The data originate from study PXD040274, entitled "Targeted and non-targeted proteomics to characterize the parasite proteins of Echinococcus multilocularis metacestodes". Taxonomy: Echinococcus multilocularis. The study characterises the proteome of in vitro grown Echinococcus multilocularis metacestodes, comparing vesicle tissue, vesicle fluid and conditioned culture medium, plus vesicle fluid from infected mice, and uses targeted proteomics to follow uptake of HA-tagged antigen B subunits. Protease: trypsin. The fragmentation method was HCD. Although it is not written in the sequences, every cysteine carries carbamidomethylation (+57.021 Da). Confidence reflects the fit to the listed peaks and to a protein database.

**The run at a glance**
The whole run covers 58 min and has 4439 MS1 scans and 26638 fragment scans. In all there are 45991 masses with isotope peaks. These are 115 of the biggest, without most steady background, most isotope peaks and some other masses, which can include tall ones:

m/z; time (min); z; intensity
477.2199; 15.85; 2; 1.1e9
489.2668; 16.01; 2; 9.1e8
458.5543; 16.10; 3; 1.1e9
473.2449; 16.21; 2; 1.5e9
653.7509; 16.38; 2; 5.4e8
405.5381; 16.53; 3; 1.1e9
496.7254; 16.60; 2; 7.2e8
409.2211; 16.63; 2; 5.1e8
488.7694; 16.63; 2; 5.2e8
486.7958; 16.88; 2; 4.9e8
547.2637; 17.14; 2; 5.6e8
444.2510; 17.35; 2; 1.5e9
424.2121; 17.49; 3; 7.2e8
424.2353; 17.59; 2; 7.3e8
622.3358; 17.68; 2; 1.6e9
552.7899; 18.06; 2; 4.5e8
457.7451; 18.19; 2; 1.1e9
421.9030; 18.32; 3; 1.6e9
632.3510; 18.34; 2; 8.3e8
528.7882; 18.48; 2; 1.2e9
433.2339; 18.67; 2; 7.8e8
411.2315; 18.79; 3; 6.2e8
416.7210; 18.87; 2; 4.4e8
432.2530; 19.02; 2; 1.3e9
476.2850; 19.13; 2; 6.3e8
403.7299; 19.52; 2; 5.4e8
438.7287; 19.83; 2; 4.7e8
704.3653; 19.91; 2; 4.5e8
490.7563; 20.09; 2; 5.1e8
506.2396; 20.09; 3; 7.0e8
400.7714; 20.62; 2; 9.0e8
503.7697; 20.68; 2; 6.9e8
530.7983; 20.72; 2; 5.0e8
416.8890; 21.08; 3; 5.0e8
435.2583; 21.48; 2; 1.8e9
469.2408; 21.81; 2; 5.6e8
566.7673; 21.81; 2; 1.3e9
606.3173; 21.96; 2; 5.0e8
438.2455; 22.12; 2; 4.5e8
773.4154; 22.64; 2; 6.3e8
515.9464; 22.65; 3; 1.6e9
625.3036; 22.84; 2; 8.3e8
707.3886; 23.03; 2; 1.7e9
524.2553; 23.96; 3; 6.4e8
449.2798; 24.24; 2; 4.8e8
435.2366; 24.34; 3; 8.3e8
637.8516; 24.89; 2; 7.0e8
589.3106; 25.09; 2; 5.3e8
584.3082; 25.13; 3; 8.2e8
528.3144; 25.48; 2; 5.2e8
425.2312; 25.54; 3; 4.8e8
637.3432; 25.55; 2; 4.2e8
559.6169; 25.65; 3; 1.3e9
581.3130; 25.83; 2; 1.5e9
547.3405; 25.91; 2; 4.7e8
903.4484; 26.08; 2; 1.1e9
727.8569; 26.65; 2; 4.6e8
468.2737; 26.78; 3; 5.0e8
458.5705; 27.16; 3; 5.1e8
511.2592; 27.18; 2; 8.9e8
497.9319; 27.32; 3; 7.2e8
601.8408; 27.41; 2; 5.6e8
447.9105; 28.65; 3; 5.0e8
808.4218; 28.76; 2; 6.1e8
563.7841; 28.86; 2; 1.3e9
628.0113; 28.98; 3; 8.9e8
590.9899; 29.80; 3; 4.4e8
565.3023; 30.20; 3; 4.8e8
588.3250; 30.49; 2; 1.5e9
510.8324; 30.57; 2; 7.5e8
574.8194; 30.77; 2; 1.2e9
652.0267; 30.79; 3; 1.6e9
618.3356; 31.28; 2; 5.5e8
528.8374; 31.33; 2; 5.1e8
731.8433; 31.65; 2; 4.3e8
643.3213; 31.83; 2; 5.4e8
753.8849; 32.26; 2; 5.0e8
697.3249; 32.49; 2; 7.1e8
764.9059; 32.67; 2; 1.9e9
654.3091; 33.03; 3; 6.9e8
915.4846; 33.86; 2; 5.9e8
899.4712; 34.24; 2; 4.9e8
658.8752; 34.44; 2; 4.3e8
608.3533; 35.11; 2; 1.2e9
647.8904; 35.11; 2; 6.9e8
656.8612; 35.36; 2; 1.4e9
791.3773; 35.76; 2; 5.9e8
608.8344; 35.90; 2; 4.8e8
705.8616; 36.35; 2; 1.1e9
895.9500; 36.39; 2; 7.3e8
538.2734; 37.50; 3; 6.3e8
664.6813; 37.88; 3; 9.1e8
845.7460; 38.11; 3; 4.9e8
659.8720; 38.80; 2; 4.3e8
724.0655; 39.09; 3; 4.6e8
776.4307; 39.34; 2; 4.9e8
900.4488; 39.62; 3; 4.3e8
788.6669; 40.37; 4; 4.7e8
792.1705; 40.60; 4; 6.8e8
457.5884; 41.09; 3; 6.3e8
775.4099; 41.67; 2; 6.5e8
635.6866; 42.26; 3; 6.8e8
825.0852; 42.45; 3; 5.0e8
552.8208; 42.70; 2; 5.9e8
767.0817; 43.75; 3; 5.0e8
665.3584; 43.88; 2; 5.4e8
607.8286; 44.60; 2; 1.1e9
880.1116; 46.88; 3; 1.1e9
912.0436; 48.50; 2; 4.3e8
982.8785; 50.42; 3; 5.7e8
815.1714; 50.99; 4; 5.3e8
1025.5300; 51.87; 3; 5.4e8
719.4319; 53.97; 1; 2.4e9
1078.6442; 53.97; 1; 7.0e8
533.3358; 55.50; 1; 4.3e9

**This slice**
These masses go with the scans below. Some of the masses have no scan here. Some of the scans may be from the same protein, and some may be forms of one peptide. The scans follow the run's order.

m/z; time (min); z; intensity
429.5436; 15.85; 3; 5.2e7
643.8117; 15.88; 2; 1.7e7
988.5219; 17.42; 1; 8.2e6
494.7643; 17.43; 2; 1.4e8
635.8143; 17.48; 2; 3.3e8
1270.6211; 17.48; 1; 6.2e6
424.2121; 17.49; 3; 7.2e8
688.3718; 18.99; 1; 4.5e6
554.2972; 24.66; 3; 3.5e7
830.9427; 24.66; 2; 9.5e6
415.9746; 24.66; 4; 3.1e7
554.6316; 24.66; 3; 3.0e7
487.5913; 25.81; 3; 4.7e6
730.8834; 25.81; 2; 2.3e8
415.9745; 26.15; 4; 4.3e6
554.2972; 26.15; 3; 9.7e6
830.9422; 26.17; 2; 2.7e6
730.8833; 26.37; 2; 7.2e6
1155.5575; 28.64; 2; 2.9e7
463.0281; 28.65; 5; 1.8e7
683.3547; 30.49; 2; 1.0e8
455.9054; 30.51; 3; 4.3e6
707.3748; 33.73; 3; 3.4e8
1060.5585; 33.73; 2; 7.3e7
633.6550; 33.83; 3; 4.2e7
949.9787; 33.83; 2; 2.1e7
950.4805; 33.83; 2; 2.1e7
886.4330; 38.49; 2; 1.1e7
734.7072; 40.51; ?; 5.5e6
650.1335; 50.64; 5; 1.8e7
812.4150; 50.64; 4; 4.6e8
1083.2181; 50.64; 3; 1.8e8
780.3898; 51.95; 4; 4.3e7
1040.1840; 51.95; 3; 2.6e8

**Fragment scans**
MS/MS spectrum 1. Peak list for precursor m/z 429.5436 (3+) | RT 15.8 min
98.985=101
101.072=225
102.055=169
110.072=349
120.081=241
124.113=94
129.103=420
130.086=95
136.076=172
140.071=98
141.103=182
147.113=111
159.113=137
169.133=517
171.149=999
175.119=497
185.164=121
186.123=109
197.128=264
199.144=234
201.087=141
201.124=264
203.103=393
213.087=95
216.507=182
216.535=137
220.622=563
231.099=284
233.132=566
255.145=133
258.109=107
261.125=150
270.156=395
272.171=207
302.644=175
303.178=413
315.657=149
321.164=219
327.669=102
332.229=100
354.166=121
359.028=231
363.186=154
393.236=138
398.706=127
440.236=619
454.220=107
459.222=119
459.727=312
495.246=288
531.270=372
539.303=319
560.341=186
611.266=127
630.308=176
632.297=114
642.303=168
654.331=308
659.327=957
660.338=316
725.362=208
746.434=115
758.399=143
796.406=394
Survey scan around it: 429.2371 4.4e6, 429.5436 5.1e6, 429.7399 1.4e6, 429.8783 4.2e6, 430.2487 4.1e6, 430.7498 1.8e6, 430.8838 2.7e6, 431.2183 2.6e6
Putative IDs:
- M[+15.9949]LTEAADVHQR (99%)
Source protein: Endophilin B1 (EmuJ_000550800, A0A068Y7A4)
Fragment assignments:
101.072 → imm Q
102.055 → imm E
110.072 → imm H
175.119 → y1
197.128 → b2-CH4SO
220.622 → y3++
233.132 → a2
258.109 → internal-AAD
261.125 → b2
270.156 → y4++
303.178 → y2
327.669 → y5++
363.186 → y6++
398.706 → y7++
440.236 → y3
454.220 → y8-H2O++
539.303 → y4
654.331 → y5
725.362 → y6
796.406 → y7

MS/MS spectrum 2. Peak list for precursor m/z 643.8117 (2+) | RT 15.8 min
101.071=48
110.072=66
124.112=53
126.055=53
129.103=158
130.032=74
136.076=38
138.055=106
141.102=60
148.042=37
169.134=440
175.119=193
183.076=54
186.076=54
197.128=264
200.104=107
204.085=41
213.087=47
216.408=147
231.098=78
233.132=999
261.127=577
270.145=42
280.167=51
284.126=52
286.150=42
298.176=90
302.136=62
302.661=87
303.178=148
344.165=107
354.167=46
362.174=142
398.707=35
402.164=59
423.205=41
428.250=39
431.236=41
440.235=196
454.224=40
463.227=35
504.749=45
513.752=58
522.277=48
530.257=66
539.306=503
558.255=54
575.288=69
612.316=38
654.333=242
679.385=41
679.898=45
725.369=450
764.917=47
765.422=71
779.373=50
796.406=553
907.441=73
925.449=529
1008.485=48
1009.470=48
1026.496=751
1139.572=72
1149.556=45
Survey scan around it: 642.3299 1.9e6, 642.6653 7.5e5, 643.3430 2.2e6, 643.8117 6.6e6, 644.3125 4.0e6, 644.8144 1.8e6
Same neutral mass as scan 1, at another charge and at about the same time. The peaks in common include that scan's y1, y2, y3, y4, y5, y6, y7 and y7++.
Putative IDs:
- M[+15.9949]LTEAADVHQR (99%)
Source protein: Endophilin B1 (EmuJ_000550800, A0A068Y7A4)
Fragment assignments:
101.071 → imm Q
110.072 → imm H
175.119 → y1
197.128 → b2-CH4SO
213.087 → internal-TE-H2O
231.098 → internal-TE
233.132 → a2
261.127 → b2
284.126 → internal-TEA-H2O
286.150 → y2-NH3
298.176 → b3-CH4SO
302.136 → internal-TEA
303.178 → y2
344.165 → b3-H2O
362.174 → b3
398.707 → y7++
423.205 → y3-NH3
440.235 → y3
454.224 → y8-H2O++
463.227 → y8++
504.749 → y9-H2O++
513.752 → y9++
522.277 → y4-NH3
539.306 → y4
654.333 → y5
725.369 → y6
779.373 → y7-NH3
796.406 → y7
907.441 → y8-H2O
925.449 → y8
1008.485 → y9-H2O
1009.470 → y9-NH3
1026.496 → y9
1139.572 → y10

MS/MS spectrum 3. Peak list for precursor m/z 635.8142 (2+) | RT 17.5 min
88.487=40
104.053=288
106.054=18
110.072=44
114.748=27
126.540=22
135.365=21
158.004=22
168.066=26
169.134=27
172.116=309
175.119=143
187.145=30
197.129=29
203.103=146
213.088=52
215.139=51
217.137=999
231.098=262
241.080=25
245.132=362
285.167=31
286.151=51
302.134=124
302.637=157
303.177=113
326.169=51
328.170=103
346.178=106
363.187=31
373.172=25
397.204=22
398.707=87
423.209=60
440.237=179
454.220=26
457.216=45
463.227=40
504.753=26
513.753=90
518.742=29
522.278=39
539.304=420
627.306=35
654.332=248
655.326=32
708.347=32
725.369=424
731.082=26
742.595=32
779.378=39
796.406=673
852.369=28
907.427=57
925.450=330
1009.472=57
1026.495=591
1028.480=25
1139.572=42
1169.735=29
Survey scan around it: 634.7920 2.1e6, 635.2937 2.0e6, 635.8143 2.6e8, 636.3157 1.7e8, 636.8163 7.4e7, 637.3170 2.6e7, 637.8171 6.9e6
Relative to scan 2, the neutral mass is about 15.99 Da lighter. Shared peaks include scan 2's y6, y7, y7++, y8, y8++, y9, y9++ and y10. Moved by the same mass: that scan's b2 to 245.132, b3 to 346.178.
Putative IDs:
- MLTEAADVHQR (99%)
Source protein: Endophilin B1 (EmuJ_000550800, A0A068Y7A4)
Fragment assignments:
104.053 → imm M
110.072 → imm H
175.119 → y1
187.145 → internal-LT-CO
197.129 → internal-LT-H2O
203.103 → internal-TE-CO
213.088 → internal-TE-H2O
215.139 → internal-LT
217.137 → a2
231.098 → internal-TE
245.132 → b2
285.167 → y2-H2O
286.151 → y2-NH3
302.134 → internal-TEA
303.177 → y2
328.170 → b3-H2O
346.178 → b3
363.187 → y6++
373.172 → internal-TEAA
398.707 → y7++
423.209 → y3-NH3
440.237 → y3
454.220 → y8-H2O++
457.216 → b4-H2O
463.227 → y8++
513.753 → y9++
522.278 → y4-NH3
539.304 → y4
627.306 → prec-NH3++
654.332 → y5
708.347 → y6-NH3
725.369 → y6
779.378 → y7-NH3
796.406 → y7
925.450 → y8
1009.472 → y9-NH3
1026.495 → y9
1139.572 → y10

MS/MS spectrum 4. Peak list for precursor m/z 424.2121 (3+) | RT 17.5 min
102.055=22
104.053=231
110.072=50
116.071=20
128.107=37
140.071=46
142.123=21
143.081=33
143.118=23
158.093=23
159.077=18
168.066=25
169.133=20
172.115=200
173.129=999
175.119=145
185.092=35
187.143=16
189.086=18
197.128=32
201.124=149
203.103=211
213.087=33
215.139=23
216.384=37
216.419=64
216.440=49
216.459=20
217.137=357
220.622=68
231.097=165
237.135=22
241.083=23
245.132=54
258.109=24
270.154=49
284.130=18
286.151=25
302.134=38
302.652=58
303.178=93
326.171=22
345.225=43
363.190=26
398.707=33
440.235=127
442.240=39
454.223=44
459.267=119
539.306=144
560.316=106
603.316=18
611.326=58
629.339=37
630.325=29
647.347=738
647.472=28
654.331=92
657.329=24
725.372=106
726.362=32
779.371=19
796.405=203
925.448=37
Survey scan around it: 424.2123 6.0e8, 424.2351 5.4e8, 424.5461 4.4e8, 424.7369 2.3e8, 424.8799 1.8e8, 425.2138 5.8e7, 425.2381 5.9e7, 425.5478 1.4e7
Same neutral mass as scan 3, at another charge and at about the same time. The peaks in common include that scan's y3, y4, y5, y6, y6++, y7, y7++ and y8.
Putative IDs:
- MLTEAADVHQR (99%)
Source protein: Endophilin B1 (EmuJ_000550800, A0A068Y7A4)
Fragment assignments:
102.055 → imm E
104.053 → imm M
110.072 → imm H
158.093 → y1-NH3
175.119 → y1
217.137 → a2
220.622 → y3++
245.132 → b2
258.109 → internal-AAD
270.154 → y4++
286.151 → y2-NH3
302.134 → internal-TEA
303.178 → y2
363.190 → y6++
398.707 → y7++
440.235 → y3
454.223 → y8-H2O++
539.306 → y4
654.331 → y5
725.372 → y6
796.405 → y7
925.448 → y8
Further peaks fit a co-eluting peptide: SLSTNGLR/2 at m/z 424.24, with b2 201.124, y3 345.225, y4 459.267, y5 560.316, y6 647.347

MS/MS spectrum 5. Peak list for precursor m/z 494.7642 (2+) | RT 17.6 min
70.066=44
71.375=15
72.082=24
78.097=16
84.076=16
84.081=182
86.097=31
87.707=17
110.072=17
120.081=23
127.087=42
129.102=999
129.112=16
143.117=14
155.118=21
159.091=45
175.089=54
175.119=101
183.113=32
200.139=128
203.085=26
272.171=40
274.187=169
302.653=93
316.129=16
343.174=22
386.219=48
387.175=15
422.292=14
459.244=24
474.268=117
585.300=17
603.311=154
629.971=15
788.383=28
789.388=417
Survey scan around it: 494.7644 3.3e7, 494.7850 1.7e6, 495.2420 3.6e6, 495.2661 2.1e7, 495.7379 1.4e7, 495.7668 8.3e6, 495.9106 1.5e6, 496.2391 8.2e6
Putative IDs:
- AKWEAEVR (99%)
Source protein: Endophilin B1 (EmuJ_000550800, A0A068Y7A4)
Fragment assignments:
72.082 → imm V
84.081 → imm K-NH3
129.112 → imm R
159.091 → imm W
175.119 → y1
183.113 → b2-NH3
200.139 → b2
274.187 → y2
316.129 → internal-WE
386.219 → b3
459.244 → y7++
474.268 → y4
585.300 → y5-H2O
603.311 → y5
789.388 → y6

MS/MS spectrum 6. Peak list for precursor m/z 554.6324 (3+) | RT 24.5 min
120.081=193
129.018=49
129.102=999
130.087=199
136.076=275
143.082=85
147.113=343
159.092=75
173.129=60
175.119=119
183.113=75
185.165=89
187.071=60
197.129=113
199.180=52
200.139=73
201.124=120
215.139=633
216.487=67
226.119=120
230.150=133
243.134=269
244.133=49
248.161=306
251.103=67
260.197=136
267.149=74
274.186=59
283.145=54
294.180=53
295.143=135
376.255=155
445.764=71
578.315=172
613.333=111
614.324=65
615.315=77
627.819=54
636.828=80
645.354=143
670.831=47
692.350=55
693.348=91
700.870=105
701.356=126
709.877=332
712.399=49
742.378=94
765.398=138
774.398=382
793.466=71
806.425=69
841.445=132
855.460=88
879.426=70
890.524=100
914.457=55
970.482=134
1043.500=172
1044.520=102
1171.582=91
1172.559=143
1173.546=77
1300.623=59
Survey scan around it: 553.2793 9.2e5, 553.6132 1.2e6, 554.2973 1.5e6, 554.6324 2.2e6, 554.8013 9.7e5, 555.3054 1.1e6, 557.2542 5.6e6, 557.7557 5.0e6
Putative IDs:
- LEEVRLDLDSDKTK as its M+1 isotope (99%)
Source protein: Endophilin B1 (EmuJ_000550800, A0A068Y7A4)
Fragment assignments:
129.102 → y1-H2O
130.087 → y1-NH3
147.113 → y1
215.139 → a2
230.150 → y2-H2O
243.134 → b2
248.161 → y2
376.255 → y3
578.315 → y5
645.354 → y11++
693.348 → y6
700.870 → y12-H2O++
709.877 → y12++
765.398 → y13-H2O++
774.398 → y13++
806.425 → y7
855.460 → b7

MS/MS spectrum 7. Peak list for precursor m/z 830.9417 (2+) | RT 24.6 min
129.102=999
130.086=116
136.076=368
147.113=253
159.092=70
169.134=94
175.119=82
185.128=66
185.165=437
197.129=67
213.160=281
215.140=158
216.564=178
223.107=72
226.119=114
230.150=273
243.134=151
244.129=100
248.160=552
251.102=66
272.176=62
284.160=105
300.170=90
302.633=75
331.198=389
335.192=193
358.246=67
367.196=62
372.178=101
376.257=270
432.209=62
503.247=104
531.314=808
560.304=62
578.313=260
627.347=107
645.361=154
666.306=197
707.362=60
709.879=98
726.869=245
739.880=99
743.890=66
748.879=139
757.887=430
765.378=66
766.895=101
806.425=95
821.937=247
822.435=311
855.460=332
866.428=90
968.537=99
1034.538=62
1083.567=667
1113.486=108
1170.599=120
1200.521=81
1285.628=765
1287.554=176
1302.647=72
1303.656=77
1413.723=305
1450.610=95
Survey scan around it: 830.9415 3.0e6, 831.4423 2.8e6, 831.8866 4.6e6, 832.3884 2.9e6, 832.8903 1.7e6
Putative IDs:
- LEEVRLDLDSDKTK (99%)
Source protein: Endophilin B1 (EmuJ_000550800, A0A068Y7A4)
Fragment assignments:
129.102 → y1-H2O
130.086 → y1-NH3
147.113 → y1
215.140 → a2
230.150 → y2-H2O
243.134 → b2
244.129 → internal-DK
248.160 → y2
358.246 → y3-H2O
372.178 → b3
376.257 → y3
432.209 → internal-SDKT
560.304 → y5-H2O
578.313 → y5
627.347 → b5
645.361 → y11++
707.362 → b12++
709.879 → y12++
748.879 → b13-H2O++
757.887 → b13++
806.425 → y7
821.937 → prec-H2O++
822.435 → prec-NH3++
855.460 → b7
968.537 → b8
1034.538 → y9
1083.567 → b9
1170.599 → b10
1285.628 → b11
1413.723 → b12
Further peaks fit a co-eluting peptide: LVYSSSCTVYGDPSK/2 at m/z 831.89, with b2 213.160, y3 331.198, y5 503.247, y6 666.306, y7 765.378, y8 866.428, y10 1113.486, y11 1200.521, y12 1287.554, y13 1450.610

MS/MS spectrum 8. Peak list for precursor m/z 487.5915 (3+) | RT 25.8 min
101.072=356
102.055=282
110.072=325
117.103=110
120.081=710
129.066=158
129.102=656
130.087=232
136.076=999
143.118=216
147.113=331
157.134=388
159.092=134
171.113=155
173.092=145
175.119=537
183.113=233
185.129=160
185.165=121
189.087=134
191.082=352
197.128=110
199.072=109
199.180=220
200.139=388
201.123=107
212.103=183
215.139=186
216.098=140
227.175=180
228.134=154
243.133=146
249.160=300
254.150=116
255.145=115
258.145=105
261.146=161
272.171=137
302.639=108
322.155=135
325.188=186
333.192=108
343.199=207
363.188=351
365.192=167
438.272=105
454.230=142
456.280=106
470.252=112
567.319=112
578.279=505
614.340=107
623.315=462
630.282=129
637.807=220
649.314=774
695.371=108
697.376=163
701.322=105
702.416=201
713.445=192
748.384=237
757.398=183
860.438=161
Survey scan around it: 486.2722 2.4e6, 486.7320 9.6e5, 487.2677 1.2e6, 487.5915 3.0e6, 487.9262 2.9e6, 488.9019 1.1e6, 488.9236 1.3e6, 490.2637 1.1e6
Putative IDs:
- LGTALEQVASQSEK (99%)
Source protein: Endophilin B1 (EmuJ_000550800, A0A068Y7A4)
Fragment assignments:
101.072 → imm Q
102.055 → imm E
129.102 → y1-H2O
130.087 → y1-NH3
143.118 → a2
147.113 → y1
171.113 → b2
173.092 → y3-H2O++
254.150 → b3-H2O
258.145 → y2-H2O
325.188 → b4-H2O
343.199 → b4
363.188 → y3
438.272 → b5-H2O
456.280 → b5
567.319 → b6-H2O
578.279 → y5
649.314 → y6
695.371 → b7-H2O
748.384 → y7

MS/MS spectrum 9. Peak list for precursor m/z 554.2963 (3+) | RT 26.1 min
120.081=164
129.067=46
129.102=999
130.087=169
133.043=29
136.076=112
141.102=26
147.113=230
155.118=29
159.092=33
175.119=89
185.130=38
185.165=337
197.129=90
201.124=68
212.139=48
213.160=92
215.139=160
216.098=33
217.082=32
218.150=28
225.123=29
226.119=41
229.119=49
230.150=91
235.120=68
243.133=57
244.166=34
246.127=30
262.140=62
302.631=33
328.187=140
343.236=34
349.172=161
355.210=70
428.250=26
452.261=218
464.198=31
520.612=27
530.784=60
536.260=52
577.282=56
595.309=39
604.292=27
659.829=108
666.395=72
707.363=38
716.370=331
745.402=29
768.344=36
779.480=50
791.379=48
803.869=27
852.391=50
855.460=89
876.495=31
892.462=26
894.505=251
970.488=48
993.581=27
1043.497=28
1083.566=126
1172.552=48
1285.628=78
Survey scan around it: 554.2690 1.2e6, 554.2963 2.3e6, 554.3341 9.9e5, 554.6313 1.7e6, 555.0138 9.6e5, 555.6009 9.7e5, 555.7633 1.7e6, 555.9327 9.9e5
Putative IDs:
- TKLEEVRLDLDSDK (99%)
Source protein: Endophilin B1 (EmuJ_000550800, A0A068Y7A4)
Fragment assignments:
129.102 → y1-H2O
130.087 → y1-NH3
147.113 → y1
212.139 → b2-H2O
230.150 → b2
262.140 → y2
343.236 → b3
349.172 → y3
464.198 → y4
520.612 → y13+++
530.784 → y9++
577.282 → y5
595.309 → y10++
659.829 → y11++
707.363 → y12-H2O++
716.370 → y12++

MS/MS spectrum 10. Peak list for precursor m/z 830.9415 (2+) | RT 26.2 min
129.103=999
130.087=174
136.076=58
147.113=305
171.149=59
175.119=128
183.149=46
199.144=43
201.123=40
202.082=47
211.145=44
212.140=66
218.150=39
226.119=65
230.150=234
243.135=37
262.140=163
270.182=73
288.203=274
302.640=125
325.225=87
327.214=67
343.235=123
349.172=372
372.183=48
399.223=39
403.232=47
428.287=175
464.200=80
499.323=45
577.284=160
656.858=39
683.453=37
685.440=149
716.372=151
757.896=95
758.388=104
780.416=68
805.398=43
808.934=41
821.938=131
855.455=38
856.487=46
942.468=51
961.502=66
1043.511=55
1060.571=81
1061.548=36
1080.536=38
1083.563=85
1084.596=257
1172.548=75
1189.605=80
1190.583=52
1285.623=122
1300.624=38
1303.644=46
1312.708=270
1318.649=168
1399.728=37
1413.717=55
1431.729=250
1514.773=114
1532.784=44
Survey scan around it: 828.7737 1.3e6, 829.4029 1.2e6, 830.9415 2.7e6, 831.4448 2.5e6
Same neutral mass as scan 9, in a different charge state and at about the same time. The peaks in common include that scan's b2, b3, y1, y2, y3, y4, y5 and y12++.
Putative IDs:
- TKLEEVRLDLDSDK (99%)
Source protein: Endophilin B1 (EmuJ_000550800, A0A068Y7A4)
Fragment assignments:
129.103 → y1-H2O
130.087 → y1-NH3
147.113 → y1
212.140 → b2-H2O
230.150 → b2
243.135 → internal-LE
262.140 → y2
325.225 → b3-H2O
343.235 → b3
349.172 → y3
464.200 → y4
577.284 → y5
656.858 → b11++
716.372 → y12++
757.896 → b13++
780.416 → y13++
805.398 → y7
821.938 → prec-H2O++
856.487 → b7
961.502 → y8
1060.571 → y9
1084.596 → b9
1189.605 → y10
1300.624 → y11-H2O
1312.708 → b11
1318.649 → y11
1399.728 → b12
1413.717 → y12-H2O
1431.729 → y12
1514.773 → b13

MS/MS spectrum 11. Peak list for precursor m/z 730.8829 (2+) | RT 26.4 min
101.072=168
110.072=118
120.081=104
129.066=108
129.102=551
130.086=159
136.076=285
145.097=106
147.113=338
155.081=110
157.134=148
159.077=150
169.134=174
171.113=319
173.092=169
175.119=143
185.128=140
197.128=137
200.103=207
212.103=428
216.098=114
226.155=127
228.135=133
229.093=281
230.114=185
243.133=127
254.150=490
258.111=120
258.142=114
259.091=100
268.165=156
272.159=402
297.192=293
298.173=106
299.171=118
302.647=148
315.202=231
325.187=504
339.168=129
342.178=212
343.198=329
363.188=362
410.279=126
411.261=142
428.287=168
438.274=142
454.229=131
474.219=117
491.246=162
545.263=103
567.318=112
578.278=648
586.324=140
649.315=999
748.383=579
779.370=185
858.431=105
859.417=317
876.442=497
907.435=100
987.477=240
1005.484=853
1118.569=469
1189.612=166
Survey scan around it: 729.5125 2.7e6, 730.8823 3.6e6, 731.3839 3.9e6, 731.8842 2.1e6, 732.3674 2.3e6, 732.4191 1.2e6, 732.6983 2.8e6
Same neutral mass as scan 8, in a different charge state. Shared peaks include scan 8's b2, b4, y1, y3, y5, y6 and y7.
Putative IDs:
- LGTALEQVASQSEK (99%)
Source protein: Endophilin B1 (EmuJ_000550800, A0A068Y7A4)
Fragment assignments:
101.072 → imm Q
129.102 → y1-H2O
130.086 → y1-NH3
145.097 → internal-TA-CO
147.113 → y1
155.081 → internal-TA-H2O
157.134 → internal-AL-CO
159.077 → internal-GT
171.113 → b2
173.092 → internal-TA
185.128 → internal-AL
212.103 → internal-GTA-H2O
216.098 → internal-SQ
228.135 → internal-QV
230.114 → internal-GTA
243.133 → internal-LE
254.150 → b3-H2O
258.111 → internal-EQ
258.142 → y2-H2O
272.159 → b3
299.171 → internal-QVA
315.202 → a4
325.187 → b4-H2O
343.198 → b4
363.188 → y3
438.274 → b5-H2O
474.219 → y4-NH3
491.246 → y4
567.318 → b6-H2O
578.278 → y5
649.315 → y6
748.383 → y7
858.431 → y8-H2O
859.417 → y8-NH3
876.442 → y8
987.477 → y9-H2O
1005.484 → y9
1118.569 → y10
1189.612 → y11

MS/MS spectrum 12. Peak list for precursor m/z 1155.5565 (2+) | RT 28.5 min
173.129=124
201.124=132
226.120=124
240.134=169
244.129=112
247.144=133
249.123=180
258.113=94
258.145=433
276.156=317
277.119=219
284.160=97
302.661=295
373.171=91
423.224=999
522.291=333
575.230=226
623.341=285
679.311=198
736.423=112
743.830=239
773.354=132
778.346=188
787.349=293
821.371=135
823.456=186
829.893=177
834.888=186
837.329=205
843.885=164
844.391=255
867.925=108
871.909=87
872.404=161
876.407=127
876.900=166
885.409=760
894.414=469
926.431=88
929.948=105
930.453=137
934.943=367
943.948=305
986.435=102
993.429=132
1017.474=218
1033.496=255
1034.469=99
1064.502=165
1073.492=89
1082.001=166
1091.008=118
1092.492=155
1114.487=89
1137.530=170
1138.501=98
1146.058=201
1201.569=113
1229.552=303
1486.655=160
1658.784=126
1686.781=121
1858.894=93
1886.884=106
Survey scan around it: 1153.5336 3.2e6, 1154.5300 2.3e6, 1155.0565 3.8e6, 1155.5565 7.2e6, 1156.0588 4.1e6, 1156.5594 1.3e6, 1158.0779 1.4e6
Putative IDs:
- KDESDFDRVHQESLTVFEK as its M+1 isotope (99%)
Source protein: Endophilin B1 (EmuJ_000550800, A0A068Y7A4)
Fragment assignments:
173.129 → internal-SL-CO
201.124 → internal-SL
226.120 → b2-H2O
244.129 → b2
247.144 → internal-VF
249.123 → internal-FE-CO
258.145 → y2-H2O
276.156 → y2
277.119 → internal-FE
373.171 → b3
423.224 → y3
522.291 → y4
575.230 → b5
623.341 → y5
679.311 → b11++
736.423 → y6
743.830 → b12++
778.346 → b13-H2O++
787.349 → b13++
823.456 → y7
834.888 → b14-H2O++
837.329 → b7
843.885 → b14++
844.391 → b14++ isotope
885.409 → b15-H2O++
894.414 → b15++
934.943 → b16-H2O++
943.948 → b16++
993.429 → b8
1017.474 → b17++
1033.496 → y17++
1064.502 → a9
1073.492 → b18-NH3++
1082.001 → b18++
1091.008 → y18++
1092.492 → b9
1146.058 → prec-H2O++
1229.552 → b10
1486.655 → b12
1658.784 → a14
1686.781 → b14
1858.894 → a16
1886.884 → b16

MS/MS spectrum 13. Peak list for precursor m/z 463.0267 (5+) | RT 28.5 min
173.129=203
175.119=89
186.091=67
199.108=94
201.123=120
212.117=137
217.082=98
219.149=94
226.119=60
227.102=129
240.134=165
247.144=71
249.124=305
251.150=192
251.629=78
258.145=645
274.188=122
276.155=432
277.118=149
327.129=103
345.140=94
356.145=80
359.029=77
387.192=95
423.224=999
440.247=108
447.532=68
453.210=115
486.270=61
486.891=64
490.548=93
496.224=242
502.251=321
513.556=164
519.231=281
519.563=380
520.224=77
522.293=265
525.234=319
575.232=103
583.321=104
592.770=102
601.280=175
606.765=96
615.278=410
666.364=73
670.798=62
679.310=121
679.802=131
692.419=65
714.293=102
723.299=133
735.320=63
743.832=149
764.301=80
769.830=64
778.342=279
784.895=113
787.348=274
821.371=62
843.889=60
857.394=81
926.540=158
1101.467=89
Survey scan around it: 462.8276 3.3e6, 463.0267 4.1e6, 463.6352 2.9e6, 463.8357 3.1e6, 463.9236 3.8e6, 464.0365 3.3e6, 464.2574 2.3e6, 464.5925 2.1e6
Putative IDs:
- KDESDFDRVHQESLTVFEK as its M+2 isotope (99%)
Source protein: Endophilin B1 (EmuJ_000550800, A0A068Y7A4)
Fragment assignments:
173.129 → internal-SL-CO
201.123 → internal-SL
212.117 → y3++
217.082 → internal-ES
219.149 → internal-VF-CO
226.119 → b2-H2O
227.102 → b2-NH3
247.144 → internal-VF
249.124 → internal-FE-CO
258.145 → y2-H2O
276.155 → y2
277.118 → internal-FE
327.129 → internal-QES-H2O
345.140 → internal-QES
356.145 → b3-NH3
423.224 → y3
453.210 → b11+++
496.224 → b12+++
522.293 → y4
525.234 → b13+++
575.232 → b5
606.765 → b10-NH3++
615.278 → b10++
670.798 → b11-NH3++
679.310 → b11++
735.320 → b12-NH3++
743.832 → b12++
778.342 → b13-H2O++
787.348 → b13++
843.889 → b14++

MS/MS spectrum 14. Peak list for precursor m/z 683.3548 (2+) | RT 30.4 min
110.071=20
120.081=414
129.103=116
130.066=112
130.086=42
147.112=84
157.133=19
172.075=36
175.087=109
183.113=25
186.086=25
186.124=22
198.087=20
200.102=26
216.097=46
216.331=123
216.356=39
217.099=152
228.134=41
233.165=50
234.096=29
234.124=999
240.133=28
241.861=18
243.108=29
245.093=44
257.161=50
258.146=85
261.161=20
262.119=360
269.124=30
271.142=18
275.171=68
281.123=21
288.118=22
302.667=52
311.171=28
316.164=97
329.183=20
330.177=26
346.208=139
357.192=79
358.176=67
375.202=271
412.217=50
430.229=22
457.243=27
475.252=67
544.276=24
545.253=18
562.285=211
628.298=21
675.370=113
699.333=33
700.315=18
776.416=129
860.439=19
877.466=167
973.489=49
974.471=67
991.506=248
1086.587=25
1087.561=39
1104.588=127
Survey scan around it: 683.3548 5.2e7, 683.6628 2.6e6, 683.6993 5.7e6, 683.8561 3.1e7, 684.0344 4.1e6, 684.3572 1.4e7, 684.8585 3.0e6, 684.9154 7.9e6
Putative IDs:
- NFLNTTLSEAQK (99%)
Source protein: Endophilin B1 (EmuJ_000550800, A0A068Y7A4)
Fragment assignments:
120.081 → imm F
129.103 → y1-H2O
130.086 → y1-NH3
147.112 → y1
198.087 → internal-NT-H2O
200.102 → internal-AQ
216.097 → internal-NT
228.134 → internal-LN
233.165 → internal-FL-CO
234.124 → a2
245.093 → b2-NH3
257.161 → y2-H2O
258.146 → y2-NH3
261.161 → internal-FL
262.119 → b2
275.171 → y2
288.118 → internal-SEA
329.183 → y3-NH3
346.208 → y3
357.192 → b3-H2O
358.176 → b3-NH3
375.202 → b3
430.229 → y8-H2O++
457.243 → y4-H2O
475.252 → y4
544.276 → y5-H2O
545.253 → y5-NH3
562.285 → y5
675.370 → y6
776.416 → y7
860.439 → y8-NH3
877.466 → y8
973.489 → y9-H2O
974.471 → y9-NH3
991.506 → y9
1086.587 → y10-H2O
1087.561 → y10-NH3
1104.588 → y10

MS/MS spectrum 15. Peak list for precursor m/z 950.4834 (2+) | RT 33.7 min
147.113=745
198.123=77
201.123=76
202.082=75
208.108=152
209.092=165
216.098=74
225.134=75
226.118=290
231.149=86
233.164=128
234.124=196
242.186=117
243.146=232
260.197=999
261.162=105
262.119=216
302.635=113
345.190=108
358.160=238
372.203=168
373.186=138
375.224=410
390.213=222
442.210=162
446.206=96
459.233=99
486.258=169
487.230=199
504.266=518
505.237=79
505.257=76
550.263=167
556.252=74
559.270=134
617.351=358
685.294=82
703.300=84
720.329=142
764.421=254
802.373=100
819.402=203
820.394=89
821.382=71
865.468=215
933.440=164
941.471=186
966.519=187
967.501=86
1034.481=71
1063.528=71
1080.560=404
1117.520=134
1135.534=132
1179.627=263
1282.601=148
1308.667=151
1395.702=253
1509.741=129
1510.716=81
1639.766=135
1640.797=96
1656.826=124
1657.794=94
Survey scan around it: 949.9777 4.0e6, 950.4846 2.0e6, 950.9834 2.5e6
Putative IDs:
- KNFNSEVNTTFIEDLK as its M+1 isotope (99%)
Source protein: Endophilin B1 (EmuJ_000550800, A0A068Y7A4)
Fragment assignments:
147.113 → y1
202.082 → internal-NS
216.098 → internal-NT
225.134 → b2-H2O
226.118 → b2-NH3
233.164 → internal-FI-CO
234.124 → internal-NF-CO
242.186 → y2-H2O
243.146 → b2
260.197 → y2
261.162 → internal-FI
262.119 → internal-NF
358.160 → internal-IED
372.203 → b3-H2O
373.186 → b3-NH3
375.224 → y3
390.213 → b3
486.258 → y4-H2O
487.230 → b4-NH3
504.266 → b4
559.270 → b10-H2O++
617.351 → y5
703.300 → b6-NH3
720.329 → b6
764.421 → y6
802.373 → b7-NH3
819.402 → b7
820.394 → b14++
865.468 → y7
933.440 → b8
941.471 → prec-NH3++
966.519 → y8
1034.481 → b9
1063.528 → y9-NH3
1080.560 → y9
1117.520 → b10-H2O
1135.534 → b10
1179.627 → y10
1282.601 → b11
1308.667 → y11
1395.702 → b12
1509.741 → y13
1639.766 → b14
1656.826 → y14

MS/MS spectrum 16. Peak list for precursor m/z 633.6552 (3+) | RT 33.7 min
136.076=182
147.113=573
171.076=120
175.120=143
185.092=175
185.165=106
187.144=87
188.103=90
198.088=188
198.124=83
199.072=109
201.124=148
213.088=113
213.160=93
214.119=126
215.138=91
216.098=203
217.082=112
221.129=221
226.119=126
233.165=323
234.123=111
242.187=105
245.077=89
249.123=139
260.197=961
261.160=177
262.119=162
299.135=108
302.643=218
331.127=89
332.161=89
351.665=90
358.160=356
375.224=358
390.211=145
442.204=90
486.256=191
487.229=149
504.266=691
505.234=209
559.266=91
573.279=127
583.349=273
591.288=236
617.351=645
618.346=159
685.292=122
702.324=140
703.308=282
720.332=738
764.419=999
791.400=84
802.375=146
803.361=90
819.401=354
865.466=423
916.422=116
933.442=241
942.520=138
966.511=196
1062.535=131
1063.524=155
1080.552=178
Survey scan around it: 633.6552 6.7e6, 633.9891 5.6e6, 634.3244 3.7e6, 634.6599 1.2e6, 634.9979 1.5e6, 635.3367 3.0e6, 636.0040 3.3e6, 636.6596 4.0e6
Putative IDs:
- KNFNSEVNTTFIEDLK (99%)
Source protein: Endophilin B1 (EmuJ_000550800, A0A068Y7A4)
Fragment assignments:
147.113 → y1
188.103 → internal-NT-CO
198.088 → internal-NT-H2O
199.072 → internal-SE-H2O
214.119 → internal-VN
216.098 → internal-NT
217.082 → internal-SE
221.129 → internal-TF-CO
226.119 → b2-NH3
233.165 → internal-FI-CO
234.123 → internal-NF-CO
242.187 → y2-H2O
245.077 → internal-ED
249.123 → internal-TF
260.197 → y2
261.160 → internal-FI
262.119 → internal-NF
331.127 → internal-NSE
351.665 → b6-H2O++
358.160 → internal-IED
375.224 → y3
390.211 → b3
486.256 → y4-H2O
487.229 → b4-NH3
559.266 → b10-H2O++
573.279 → b5-H2O
591.288 → b5
617.351 → y5
702.324 → b6-H2O
703.308 → b6-NH3
720.332 → b6
764.419 → y6
791.400 → a7
802.375 → b7-NH3
819.401 → b7
865.466 → y7
916.422 → b8-NH3
933.442 → b8
966.511 → y8
1063.524 → y9-NH3
1080.552 → y9

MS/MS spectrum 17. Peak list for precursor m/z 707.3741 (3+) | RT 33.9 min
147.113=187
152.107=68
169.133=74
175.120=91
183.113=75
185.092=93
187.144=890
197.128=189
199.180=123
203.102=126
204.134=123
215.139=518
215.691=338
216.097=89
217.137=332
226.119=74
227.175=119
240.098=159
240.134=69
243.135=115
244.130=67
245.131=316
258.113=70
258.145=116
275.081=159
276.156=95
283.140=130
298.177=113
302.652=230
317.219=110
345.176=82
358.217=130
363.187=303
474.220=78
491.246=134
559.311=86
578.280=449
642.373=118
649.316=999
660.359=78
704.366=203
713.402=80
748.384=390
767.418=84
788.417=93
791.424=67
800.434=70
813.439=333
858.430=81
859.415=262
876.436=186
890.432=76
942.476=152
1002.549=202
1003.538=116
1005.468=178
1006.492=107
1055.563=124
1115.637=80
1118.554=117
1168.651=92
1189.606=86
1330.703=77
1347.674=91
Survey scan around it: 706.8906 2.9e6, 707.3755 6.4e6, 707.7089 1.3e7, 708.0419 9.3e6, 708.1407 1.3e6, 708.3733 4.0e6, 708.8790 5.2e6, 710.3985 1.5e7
Against scan 8, the neutral mass is about 659.35 Da heavier. Recurring here: that scan's y1, y3, y5, y6 and y7. Moved by the same mass: scan 8's b4 to 1002.549 (b10 here), b5 to 1115.637 (b11 here).
Putative IDs:
- ITTTDKLGTALEQVASQSEK (99%)
Source protein: Endophilin B1 (EmuJ_000550800, A0A068Y7A4)
Fragment assignments:
147.113 → y1
185.092 → internal-TT-H2O
187.144 → a2
197.128 → b2-H2O
203.102 → internal-TT
215.139 → b2
216.097 → internal-SQ
243.135 → internal-LE
244.130 → internal-DK
258.145 → y2-H2O
276.156 → y2
298.177 → b3-H2O
345.176 → y3-H2O
363.187 → y3
474.220 → y4-NH3
491.246 → y4
578.280 → y5
649.316 → y6
660.359 → b6
748.384 → y7
813.439 → b8-NH3
858.430 → y8-H2O
859.415 → y8-NH3
876.436 → y8
1002.549 → b10
1115.637 → b11
1189.606 → y11
1347.674 → y13

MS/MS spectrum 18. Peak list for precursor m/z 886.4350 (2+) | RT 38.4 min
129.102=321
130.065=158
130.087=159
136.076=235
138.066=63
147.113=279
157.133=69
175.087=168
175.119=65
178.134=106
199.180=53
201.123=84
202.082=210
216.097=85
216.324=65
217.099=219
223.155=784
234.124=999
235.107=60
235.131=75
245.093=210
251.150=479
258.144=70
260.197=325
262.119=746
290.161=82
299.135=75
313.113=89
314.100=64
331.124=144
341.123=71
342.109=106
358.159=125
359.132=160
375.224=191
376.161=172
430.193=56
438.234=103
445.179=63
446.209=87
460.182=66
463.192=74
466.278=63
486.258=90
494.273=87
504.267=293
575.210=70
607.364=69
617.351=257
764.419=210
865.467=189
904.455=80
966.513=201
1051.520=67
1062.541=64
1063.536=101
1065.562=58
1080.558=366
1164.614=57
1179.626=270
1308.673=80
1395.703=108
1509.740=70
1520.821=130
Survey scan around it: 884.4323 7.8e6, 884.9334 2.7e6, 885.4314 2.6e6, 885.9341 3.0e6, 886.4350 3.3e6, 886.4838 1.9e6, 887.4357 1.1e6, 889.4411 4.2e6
Putative IDs:
- NFNSEVNTTFIEDLK as its M+1 isotope (99%)
Source protein: Endophilin B1 (EmuJ_000550800, A0A068Y7A4)
Fragment assignments:
129.102 → y1-H2O
130.087 → y1-NH3
147.113 → y1
202.082 → internal-NS
216.097 → internal-NT
234.124 → a2
245.093 → b2-NH3
260.197 → y2
262.119 → b2
313.113 → internal-NSE-H2O
331.124 → internal-NSE
358.159 → internal-IED
359.132 → b3-NH3
375.224 → y3
376.161 → b3
430.193 → internal-NSEV
445.179 → b4-H2O
463.192 → b4
486.258 → y4-H2O
504.267 → y4
575.210 → b5-NH3
617.351 → y5
764.419 → y6
865.467 → y7
966.513 → y8
1062.541 → y9-H2O
1063.536 → y9-NH3
1080.558 → y9
1179.626 → y10
1308.673 → y11
1395.703 → y12
1509.740 → y13

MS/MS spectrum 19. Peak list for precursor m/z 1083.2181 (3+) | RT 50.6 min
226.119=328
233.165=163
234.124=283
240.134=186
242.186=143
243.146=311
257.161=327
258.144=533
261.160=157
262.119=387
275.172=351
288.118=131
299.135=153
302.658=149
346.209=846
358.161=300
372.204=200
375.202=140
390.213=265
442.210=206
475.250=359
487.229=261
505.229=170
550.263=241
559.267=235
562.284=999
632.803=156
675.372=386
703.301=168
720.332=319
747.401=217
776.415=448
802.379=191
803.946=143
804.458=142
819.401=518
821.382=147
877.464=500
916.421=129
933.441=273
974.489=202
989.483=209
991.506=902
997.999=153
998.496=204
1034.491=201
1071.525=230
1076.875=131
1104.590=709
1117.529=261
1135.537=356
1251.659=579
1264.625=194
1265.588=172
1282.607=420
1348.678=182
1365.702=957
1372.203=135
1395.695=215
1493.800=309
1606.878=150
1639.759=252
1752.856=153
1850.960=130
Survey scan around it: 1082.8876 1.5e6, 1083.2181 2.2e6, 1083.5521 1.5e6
Putative IDs:
- KNFNSEVNTTFIEDLKNFLNTTLSEAQK as its M+2 isotope (99%)
Source protein: Endophilin B1 (EmuJ_000550800, A0A068Y7A4)
Fragment assignments:
226.119 → b2-NH3
233.165 → internal-FI-CO
234.124 → internal-NF-CO
242.186 → internal-LK
243.146 → b2
257.161 → y2-H2O
258.144 → y2-NH3
261.160 → internal-FI
262.119 → internal-NF
275.172 → y2
288.118 → internal-SEA
346.209 → y3
358.161 → internal-IED
372.204 → b3-H2O
375.202 → internal-NFL
390.213 → b3
475.250 → y4
487.229 → b4-NH3
505.229 → internal-FIED
559.267 → b10-H2O++
562.284 → y5
632.803 → b11-H2O++
675.372 → y6
703.301 → b6-NH3
720.332 → b6
747.401 → y13++
776.415 → y7
802.379 → b7-NH3
803.946 → y14++
819.401 → b7
877.464 → y8
916.421 → b8-NH3
933.441 → b8
974.489 → y9-NH3
989.483 → b17-NH3++
991.506 → y9
997.999 → b17++
998.496 → b17++ isotope
1034.491 → b9
1071.525 → b18++
1076.875 → prec-NH3+++
1104.590 → y10
1117.529 → b10-H2O
1135.537 → b10
1251.659 → y11
1265.588 → b11-NH3
1282.607 → b11
1348.678 → y12-NH3
1365.702 → y12
1395.695 → b12
1493.800 → y13
1606.878 → y14
1639.759 → b14
1752.856 → b15
1850.960 → y16

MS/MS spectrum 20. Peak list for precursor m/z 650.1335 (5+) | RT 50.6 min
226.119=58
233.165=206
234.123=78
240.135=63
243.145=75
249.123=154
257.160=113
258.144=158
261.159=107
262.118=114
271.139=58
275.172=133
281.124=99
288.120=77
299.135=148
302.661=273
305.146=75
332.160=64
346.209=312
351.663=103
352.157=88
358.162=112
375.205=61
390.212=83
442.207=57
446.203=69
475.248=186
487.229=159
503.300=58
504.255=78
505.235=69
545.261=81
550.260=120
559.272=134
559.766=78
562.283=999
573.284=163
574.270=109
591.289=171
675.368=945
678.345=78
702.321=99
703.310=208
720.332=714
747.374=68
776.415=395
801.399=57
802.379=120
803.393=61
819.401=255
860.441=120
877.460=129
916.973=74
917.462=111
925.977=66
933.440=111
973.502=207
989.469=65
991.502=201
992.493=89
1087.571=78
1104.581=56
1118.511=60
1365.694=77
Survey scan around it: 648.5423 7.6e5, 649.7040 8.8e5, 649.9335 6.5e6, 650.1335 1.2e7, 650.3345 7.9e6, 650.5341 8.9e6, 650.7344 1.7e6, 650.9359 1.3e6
Putative IDs:
- KNFNSEVNTTFIEDLKNFLNTTLSEAQK as its M+1 isotope (99%)
Source protein: Endophilin B1 (EmuJ_000550800, A0A068Y7A4)
Fragment assignments:
226.119 → b2-NH3
233.165 → internal-FI-CO
234.123 → internal-NF-CO
243.145 → b2
249.123 → internal-TF
257.160 → y2-H2O
258.144 → y2-NH3
261.159 → internal-FI
262.118 → internal-NF
275.172 → y2
288.120 → internal-SEA
346.209 → y3
351.663 → b6-H2O++
352.157 → b6-NH3++
358.162 → internal-IED
375.205 → internal-NFL
390.212 → b3
475.248 → y4
487.229 → b4-NH3
503.300 → internal-LKNF
504.255 → b4
545.261 → y5-NH3
559.272 → b10-H2O++
559.766 → b10-NH3++
562.283 → y5
573.284 → b5-H2O
591.289 → b5
675.368 → y6
702.321 → b6-H2O
703.310 → b6-NH3
720.332 → b6
776.415 → y7
802.379 → b7-NH3
819.401 → b7
860.441 → y8-NH3
877.460 → y8
916.973 → y16-H2O++
917.462 → y16-NH3++
925.977 → y16++
933.440 → b8
973.502 → y9-H2O
989.469 → b17-NH3++
991.502 → y9
1087.571 → y10-NH3
1104.581 → y10
1118.511 → b10-NH3
1365.694 → y12

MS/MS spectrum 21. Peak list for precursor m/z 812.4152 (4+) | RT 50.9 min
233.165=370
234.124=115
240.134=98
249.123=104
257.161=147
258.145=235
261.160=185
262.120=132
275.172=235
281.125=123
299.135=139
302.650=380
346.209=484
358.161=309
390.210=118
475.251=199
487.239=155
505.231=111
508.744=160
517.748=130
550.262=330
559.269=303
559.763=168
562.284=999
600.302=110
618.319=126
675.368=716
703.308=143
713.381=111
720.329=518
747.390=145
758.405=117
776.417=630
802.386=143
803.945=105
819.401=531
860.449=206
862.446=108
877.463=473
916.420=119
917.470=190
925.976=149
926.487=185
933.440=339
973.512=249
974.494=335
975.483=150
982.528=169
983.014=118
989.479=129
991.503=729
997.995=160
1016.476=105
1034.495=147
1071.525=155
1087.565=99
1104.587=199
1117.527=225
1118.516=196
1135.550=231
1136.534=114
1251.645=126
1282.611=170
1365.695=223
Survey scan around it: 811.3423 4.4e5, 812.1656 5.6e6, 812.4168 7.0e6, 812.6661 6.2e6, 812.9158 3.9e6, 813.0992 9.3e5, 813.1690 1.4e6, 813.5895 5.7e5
Putative IDs:
- KNFNSEVNTTFIEDLKNFLNTTLSEAQK as its M+1 isotope (99%)
Source protein: Endophilin B1 (EmuJ_000550800, A0A068Y7A4)
Fragment assignments:
233.165 → internal-FI-CO
234.124 → internal-NF-CO
249.123 → internal-TF
257.161 → y2-H2O
258.145 → y2-NH3
261.160 → internal-FI
262.120 → internal-NF
275.172 → y2
346.209 → y3
358.161 → internal-IED
390.210 → b3
475.251 → y4
505.231 → internal-FIED
508.744 → b9-H2O++
517.748 → b9++
559.269 → b10-H2O++
559.763 → b10-NH3++
562.284 → y5
675.368 → y6
703.308 → b6-NH3
720.329 → b6
747.390 → y13++
758.405 → y7-H2O
776.417 → y7
802.386 → b7-NH3
803.945 → y14++
819.401 → b7
860.449 → y8-NH3
877.463 → y8
916.420 → b8-NH3
917.470 → y16-NH3++
925.976 → y16++
933.440 → b8
974.494 → y9-NH3
982.528 → y17++
989.479 → b17-NH3++
991.503 → y9
997.995 → b17++
1016.476 → b9-H2O
1034.495 → b9
1071.525 → b18++
1087.565 → y10-NH3
1104.587 → y10
1117.527 → b10-H2O
1118.516 → b10-NH3
1135.550 → b10
1251.645 → y11
1282.611 → b11
1365.695 → y12

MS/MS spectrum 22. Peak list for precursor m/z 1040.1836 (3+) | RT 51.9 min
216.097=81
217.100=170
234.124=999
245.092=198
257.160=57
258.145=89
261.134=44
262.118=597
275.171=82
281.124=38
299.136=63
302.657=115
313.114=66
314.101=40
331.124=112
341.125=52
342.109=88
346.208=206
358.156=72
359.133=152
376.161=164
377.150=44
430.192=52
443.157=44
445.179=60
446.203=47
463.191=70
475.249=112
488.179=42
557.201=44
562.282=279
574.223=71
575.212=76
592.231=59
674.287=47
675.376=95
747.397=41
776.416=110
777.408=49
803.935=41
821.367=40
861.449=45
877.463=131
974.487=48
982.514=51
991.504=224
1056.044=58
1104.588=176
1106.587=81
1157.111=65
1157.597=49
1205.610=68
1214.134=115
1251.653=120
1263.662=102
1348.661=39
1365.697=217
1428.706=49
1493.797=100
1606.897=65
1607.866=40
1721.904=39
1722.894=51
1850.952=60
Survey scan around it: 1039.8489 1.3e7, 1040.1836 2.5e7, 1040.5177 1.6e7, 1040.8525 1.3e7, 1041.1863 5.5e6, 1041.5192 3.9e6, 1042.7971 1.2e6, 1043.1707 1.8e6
Putative IDs:
- NFNSEVNTTFIEDLKNFLNTTLSEAQK as its M+1 isotope (99%)
Source protein: Endophilin B1 (EmuJ_000550800, A0A068Y7A4)
Fragment assignments:
216.097 → internal-NT
234.124 → a2
245.092 → b2-NH3
257.160 → y2-H2O
258.145 → y2-NH3
262.118 → b2
275.171 → y2
313.114 → internal-NSE-H2O
331.124 → internal-NSE
346.208 → y3
358.156 → b3-H2O
359.133 → b3-NH3
376.161 → b3
430.192 → internal-NSEV
445.179 → b4-H2O
463.191 → b4
475.249 → y4
562.282 → y5
574.223 → b5-H2O
575.212 → b5-NH3
592.231 → b5
674.287 → b6-NH3
675.376 → y6
747.397 → y13++
776.416 → y7
803.935 → y14++
861.449 → y15++
877.463 → y8
974.487 → y9-NH3
982.514 → y17++
991.504 → y9
1056.044 → y18++
1104.588 → y10
1106.587 → y19++
1157.111 → y20++
1205.610 → y21-NH3++
1214.134 → y21++
1251.653 → y11
1263.662 → y22++
1348.661 → y12-NH3
1365.697 → y12
1428.706 → y25++
1493.797 → y13
1606.897 → y14
1721.904 → y15
1722.894 → y15 isotope
1850.952 → y16

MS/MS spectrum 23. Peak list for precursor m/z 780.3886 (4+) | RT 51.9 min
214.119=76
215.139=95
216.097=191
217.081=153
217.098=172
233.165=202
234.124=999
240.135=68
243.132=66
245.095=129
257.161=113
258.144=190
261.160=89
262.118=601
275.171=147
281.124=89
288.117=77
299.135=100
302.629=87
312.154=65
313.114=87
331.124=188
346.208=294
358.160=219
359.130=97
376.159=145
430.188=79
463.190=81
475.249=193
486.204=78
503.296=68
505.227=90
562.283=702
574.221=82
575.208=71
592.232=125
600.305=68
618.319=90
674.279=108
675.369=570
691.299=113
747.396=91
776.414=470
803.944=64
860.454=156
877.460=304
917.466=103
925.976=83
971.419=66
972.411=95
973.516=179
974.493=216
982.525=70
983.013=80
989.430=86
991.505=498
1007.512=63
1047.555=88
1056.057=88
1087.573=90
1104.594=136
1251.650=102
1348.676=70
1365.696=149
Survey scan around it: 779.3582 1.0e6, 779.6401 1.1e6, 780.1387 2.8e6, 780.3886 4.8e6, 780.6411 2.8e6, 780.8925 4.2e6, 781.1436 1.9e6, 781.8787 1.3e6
Putative IDs:
- NFNSEVNTTFIEDLKNFLNTTLSEAQK as its M+1 isotope (95%)
Source protein: Endophilin B1 (EmuJ_000550800, A0A068Y7A4)
Fragment assignments:
214.119 → internal-VN
215.139 → internal-TL
216.097 → internal-NT
217.081 → internal-SE
233.165 → internal-FI-CO
234.124 → a2
243.132 → internal-IE
245.095 → b2-NH3
257.161 → y2-H2O
258.144 → y2-NH3
261.160 → internal-FI
262.118 → b2
275.171 → y2
288.117 → internal-SEA
313.114 → internal-NSE-H2O
331.124 → internal-NSE
346.208 → y3
358.160 → internal-IED
359.130 → b3-NH3
376.159 → b3
463.190 → b4
475.249 → y4
503.296 → internal-LKNF
505.227 → internal-FIED
562.283 → y5
574.221 → b5-H2O
575.208 → b5-NH3
592.232 → b5
674.279 → b6-NH3
675.369 → y6
691.299 → b6
747.396 → y13++
776.414 → y7
803.944 → y14++
877.460 → y8
917.466 → y16-NH3++
925.976 → y16++
973.516 → y17-H2O++
974.493 → y9-NH3
982.525 → y17++
989.430 → b9-H2O
991.505 → y9
1047.555 → y18-NH3++
1056.057 → y18++
1087.573 → y10-NH3
1104.594 → y10
1251.650 → y11
1348.676 → y12-NH3
1365.696 → y12

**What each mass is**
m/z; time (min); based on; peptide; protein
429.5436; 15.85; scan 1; M[+15.9949]LTEAADVHQR; Endophilin B1 (A0A068Y7A4)
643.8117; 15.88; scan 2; M[+15.9949]LTEAADVHQR; Endophilin B1 (A0A068Y7A4)
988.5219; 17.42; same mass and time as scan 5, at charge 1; AKWEAEVR; Endophilin B1 (A0A068Y7A4)
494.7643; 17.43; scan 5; AKWEAEVR; Endophilin B1 (A0A068Y7A4)
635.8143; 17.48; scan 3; MLTEAADVHQR; Endophilin B1 (A0A068Y7A4)
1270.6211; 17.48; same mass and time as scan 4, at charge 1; MLTEAADVHQR; Endophilin B1 (A0A068Y7A4)
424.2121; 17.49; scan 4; MLTEAADVHQR; Endophilin B1 (A0A068Y7A4)
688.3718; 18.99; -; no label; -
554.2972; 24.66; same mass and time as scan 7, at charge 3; LEEVRLDLDSDKTK; Endophilin B1 (A0A068Y7A4)
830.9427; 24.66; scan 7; LEEVRLDLDSDKTK; Endophilin B1 (A0A068Y7A4)
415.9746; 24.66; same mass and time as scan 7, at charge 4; LEEVRLDLDSDKTK; Endophilin B1 (A0A068Y7A4)
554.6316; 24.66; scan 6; LEEVRLDLDSDKTK as its M+1 isotope; Endophilin B1 (A0A068Y7A4)
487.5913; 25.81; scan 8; LGTALEQVASQSEK; Endophilin B1 (A0A068Y7A4)
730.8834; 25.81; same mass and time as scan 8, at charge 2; LGTALEQVASQSEK; Endophilin B1 (A0A068Y7A4)
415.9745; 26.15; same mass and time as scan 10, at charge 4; TKLEEVRLDLDSDK; Endophilin B1 (A0A068Y7A4)
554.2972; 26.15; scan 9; TKLEEVRLDLDSDK; Endophilin B1 (A0A068Y7A4)
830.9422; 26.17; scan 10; TKLEEVRLDLDSDK; Endophilin B1 (A0A068Y7A4)
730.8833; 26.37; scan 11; LGTALEQVASQSEK; Endophilin B1 (A0A068Y7A4)
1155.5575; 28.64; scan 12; KDESDFDRVHQESLTVFEK as its M+1 isotope; Endophilin B1 (A0A068Y7A4)
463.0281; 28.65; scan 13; KDESDFDRVHQESLTVFEK as its M+2 isotope; Endophilin B1 (A0A068Y7A4)
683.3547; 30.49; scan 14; NFLNTTLSEAQK; Endophilin B1 (A0A068Y7A4)
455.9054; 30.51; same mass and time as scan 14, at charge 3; NFLNTTLSEAQK; Endophilin B1 (A0A068Y7A4)
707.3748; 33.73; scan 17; ITTTDKLGTALEQVASQSEK; Endophilin B1 (A0A068Y7A4)
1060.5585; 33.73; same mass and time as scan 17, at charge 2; ITTTDKLGTALEQVASQSEK; Endophilin B1 (A0A068Y7A4)
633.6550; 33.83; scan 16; KNFNSEVNTTFIEDLK; Endophilin B1 (A0A068Y7A4)
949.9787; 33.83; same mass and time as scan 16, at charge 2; KNFNSEVNTTFIEDLK; Endophilin B1 (A0A068Y7A4)
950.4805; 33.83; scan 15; KNFNSEVNTTFIEDLK as its M+1 isotope; Endophilin B1 (A0A068Y7A4)
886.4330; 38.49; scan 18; NFNSEVNTTFIEDLK as its M+1 isotope; Endophilin B1 (A0A068Y7A4)
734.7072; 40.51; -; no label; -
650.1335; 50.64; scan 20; KNFNSEVNTTFIEDLKNFLNTTLSEAQK as its M+1 isotope; Endophilin B1 (A0A068Y7A4)
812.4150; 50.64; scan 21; KNFNSEVNTTFIEDLKNFLNTTLSEAQK as its M+1 isotope; Endophilin B1 (A0A068Y7A4)
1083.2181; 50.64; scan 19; KNFNSEVNTTFIEDLKNFLNTTLSEAQK as its M+2 isotope; Endophilin B1 (A0A068Y7A4)
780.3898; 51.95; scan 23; NFNSEVNTTFIEDLKNFLNTTLSEAQK as its M+1 isotope; Endophilin B1 (A0A068Y7A4)
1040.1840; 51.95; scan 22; NFNSEVNTTFIEDLKNFLNTTLSEAQK as its M+1 isotope; Endophilin B1 (A0A068Y7A4)

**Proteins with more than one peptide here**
- Scans 1, 2, 3, 4, 5, 6, 7, 8, 9, 10, 11, 12, 13, 14, 15, 16, 17, 18, 19, 20, 21, 22 and 23: 12 peptides of Endophilin B1 (EmuJ_000550800, A0A068Y7A4). These scans cover residues 91-110, 118-128, 134-161, 164-179 and 190-216 of its 252 residues.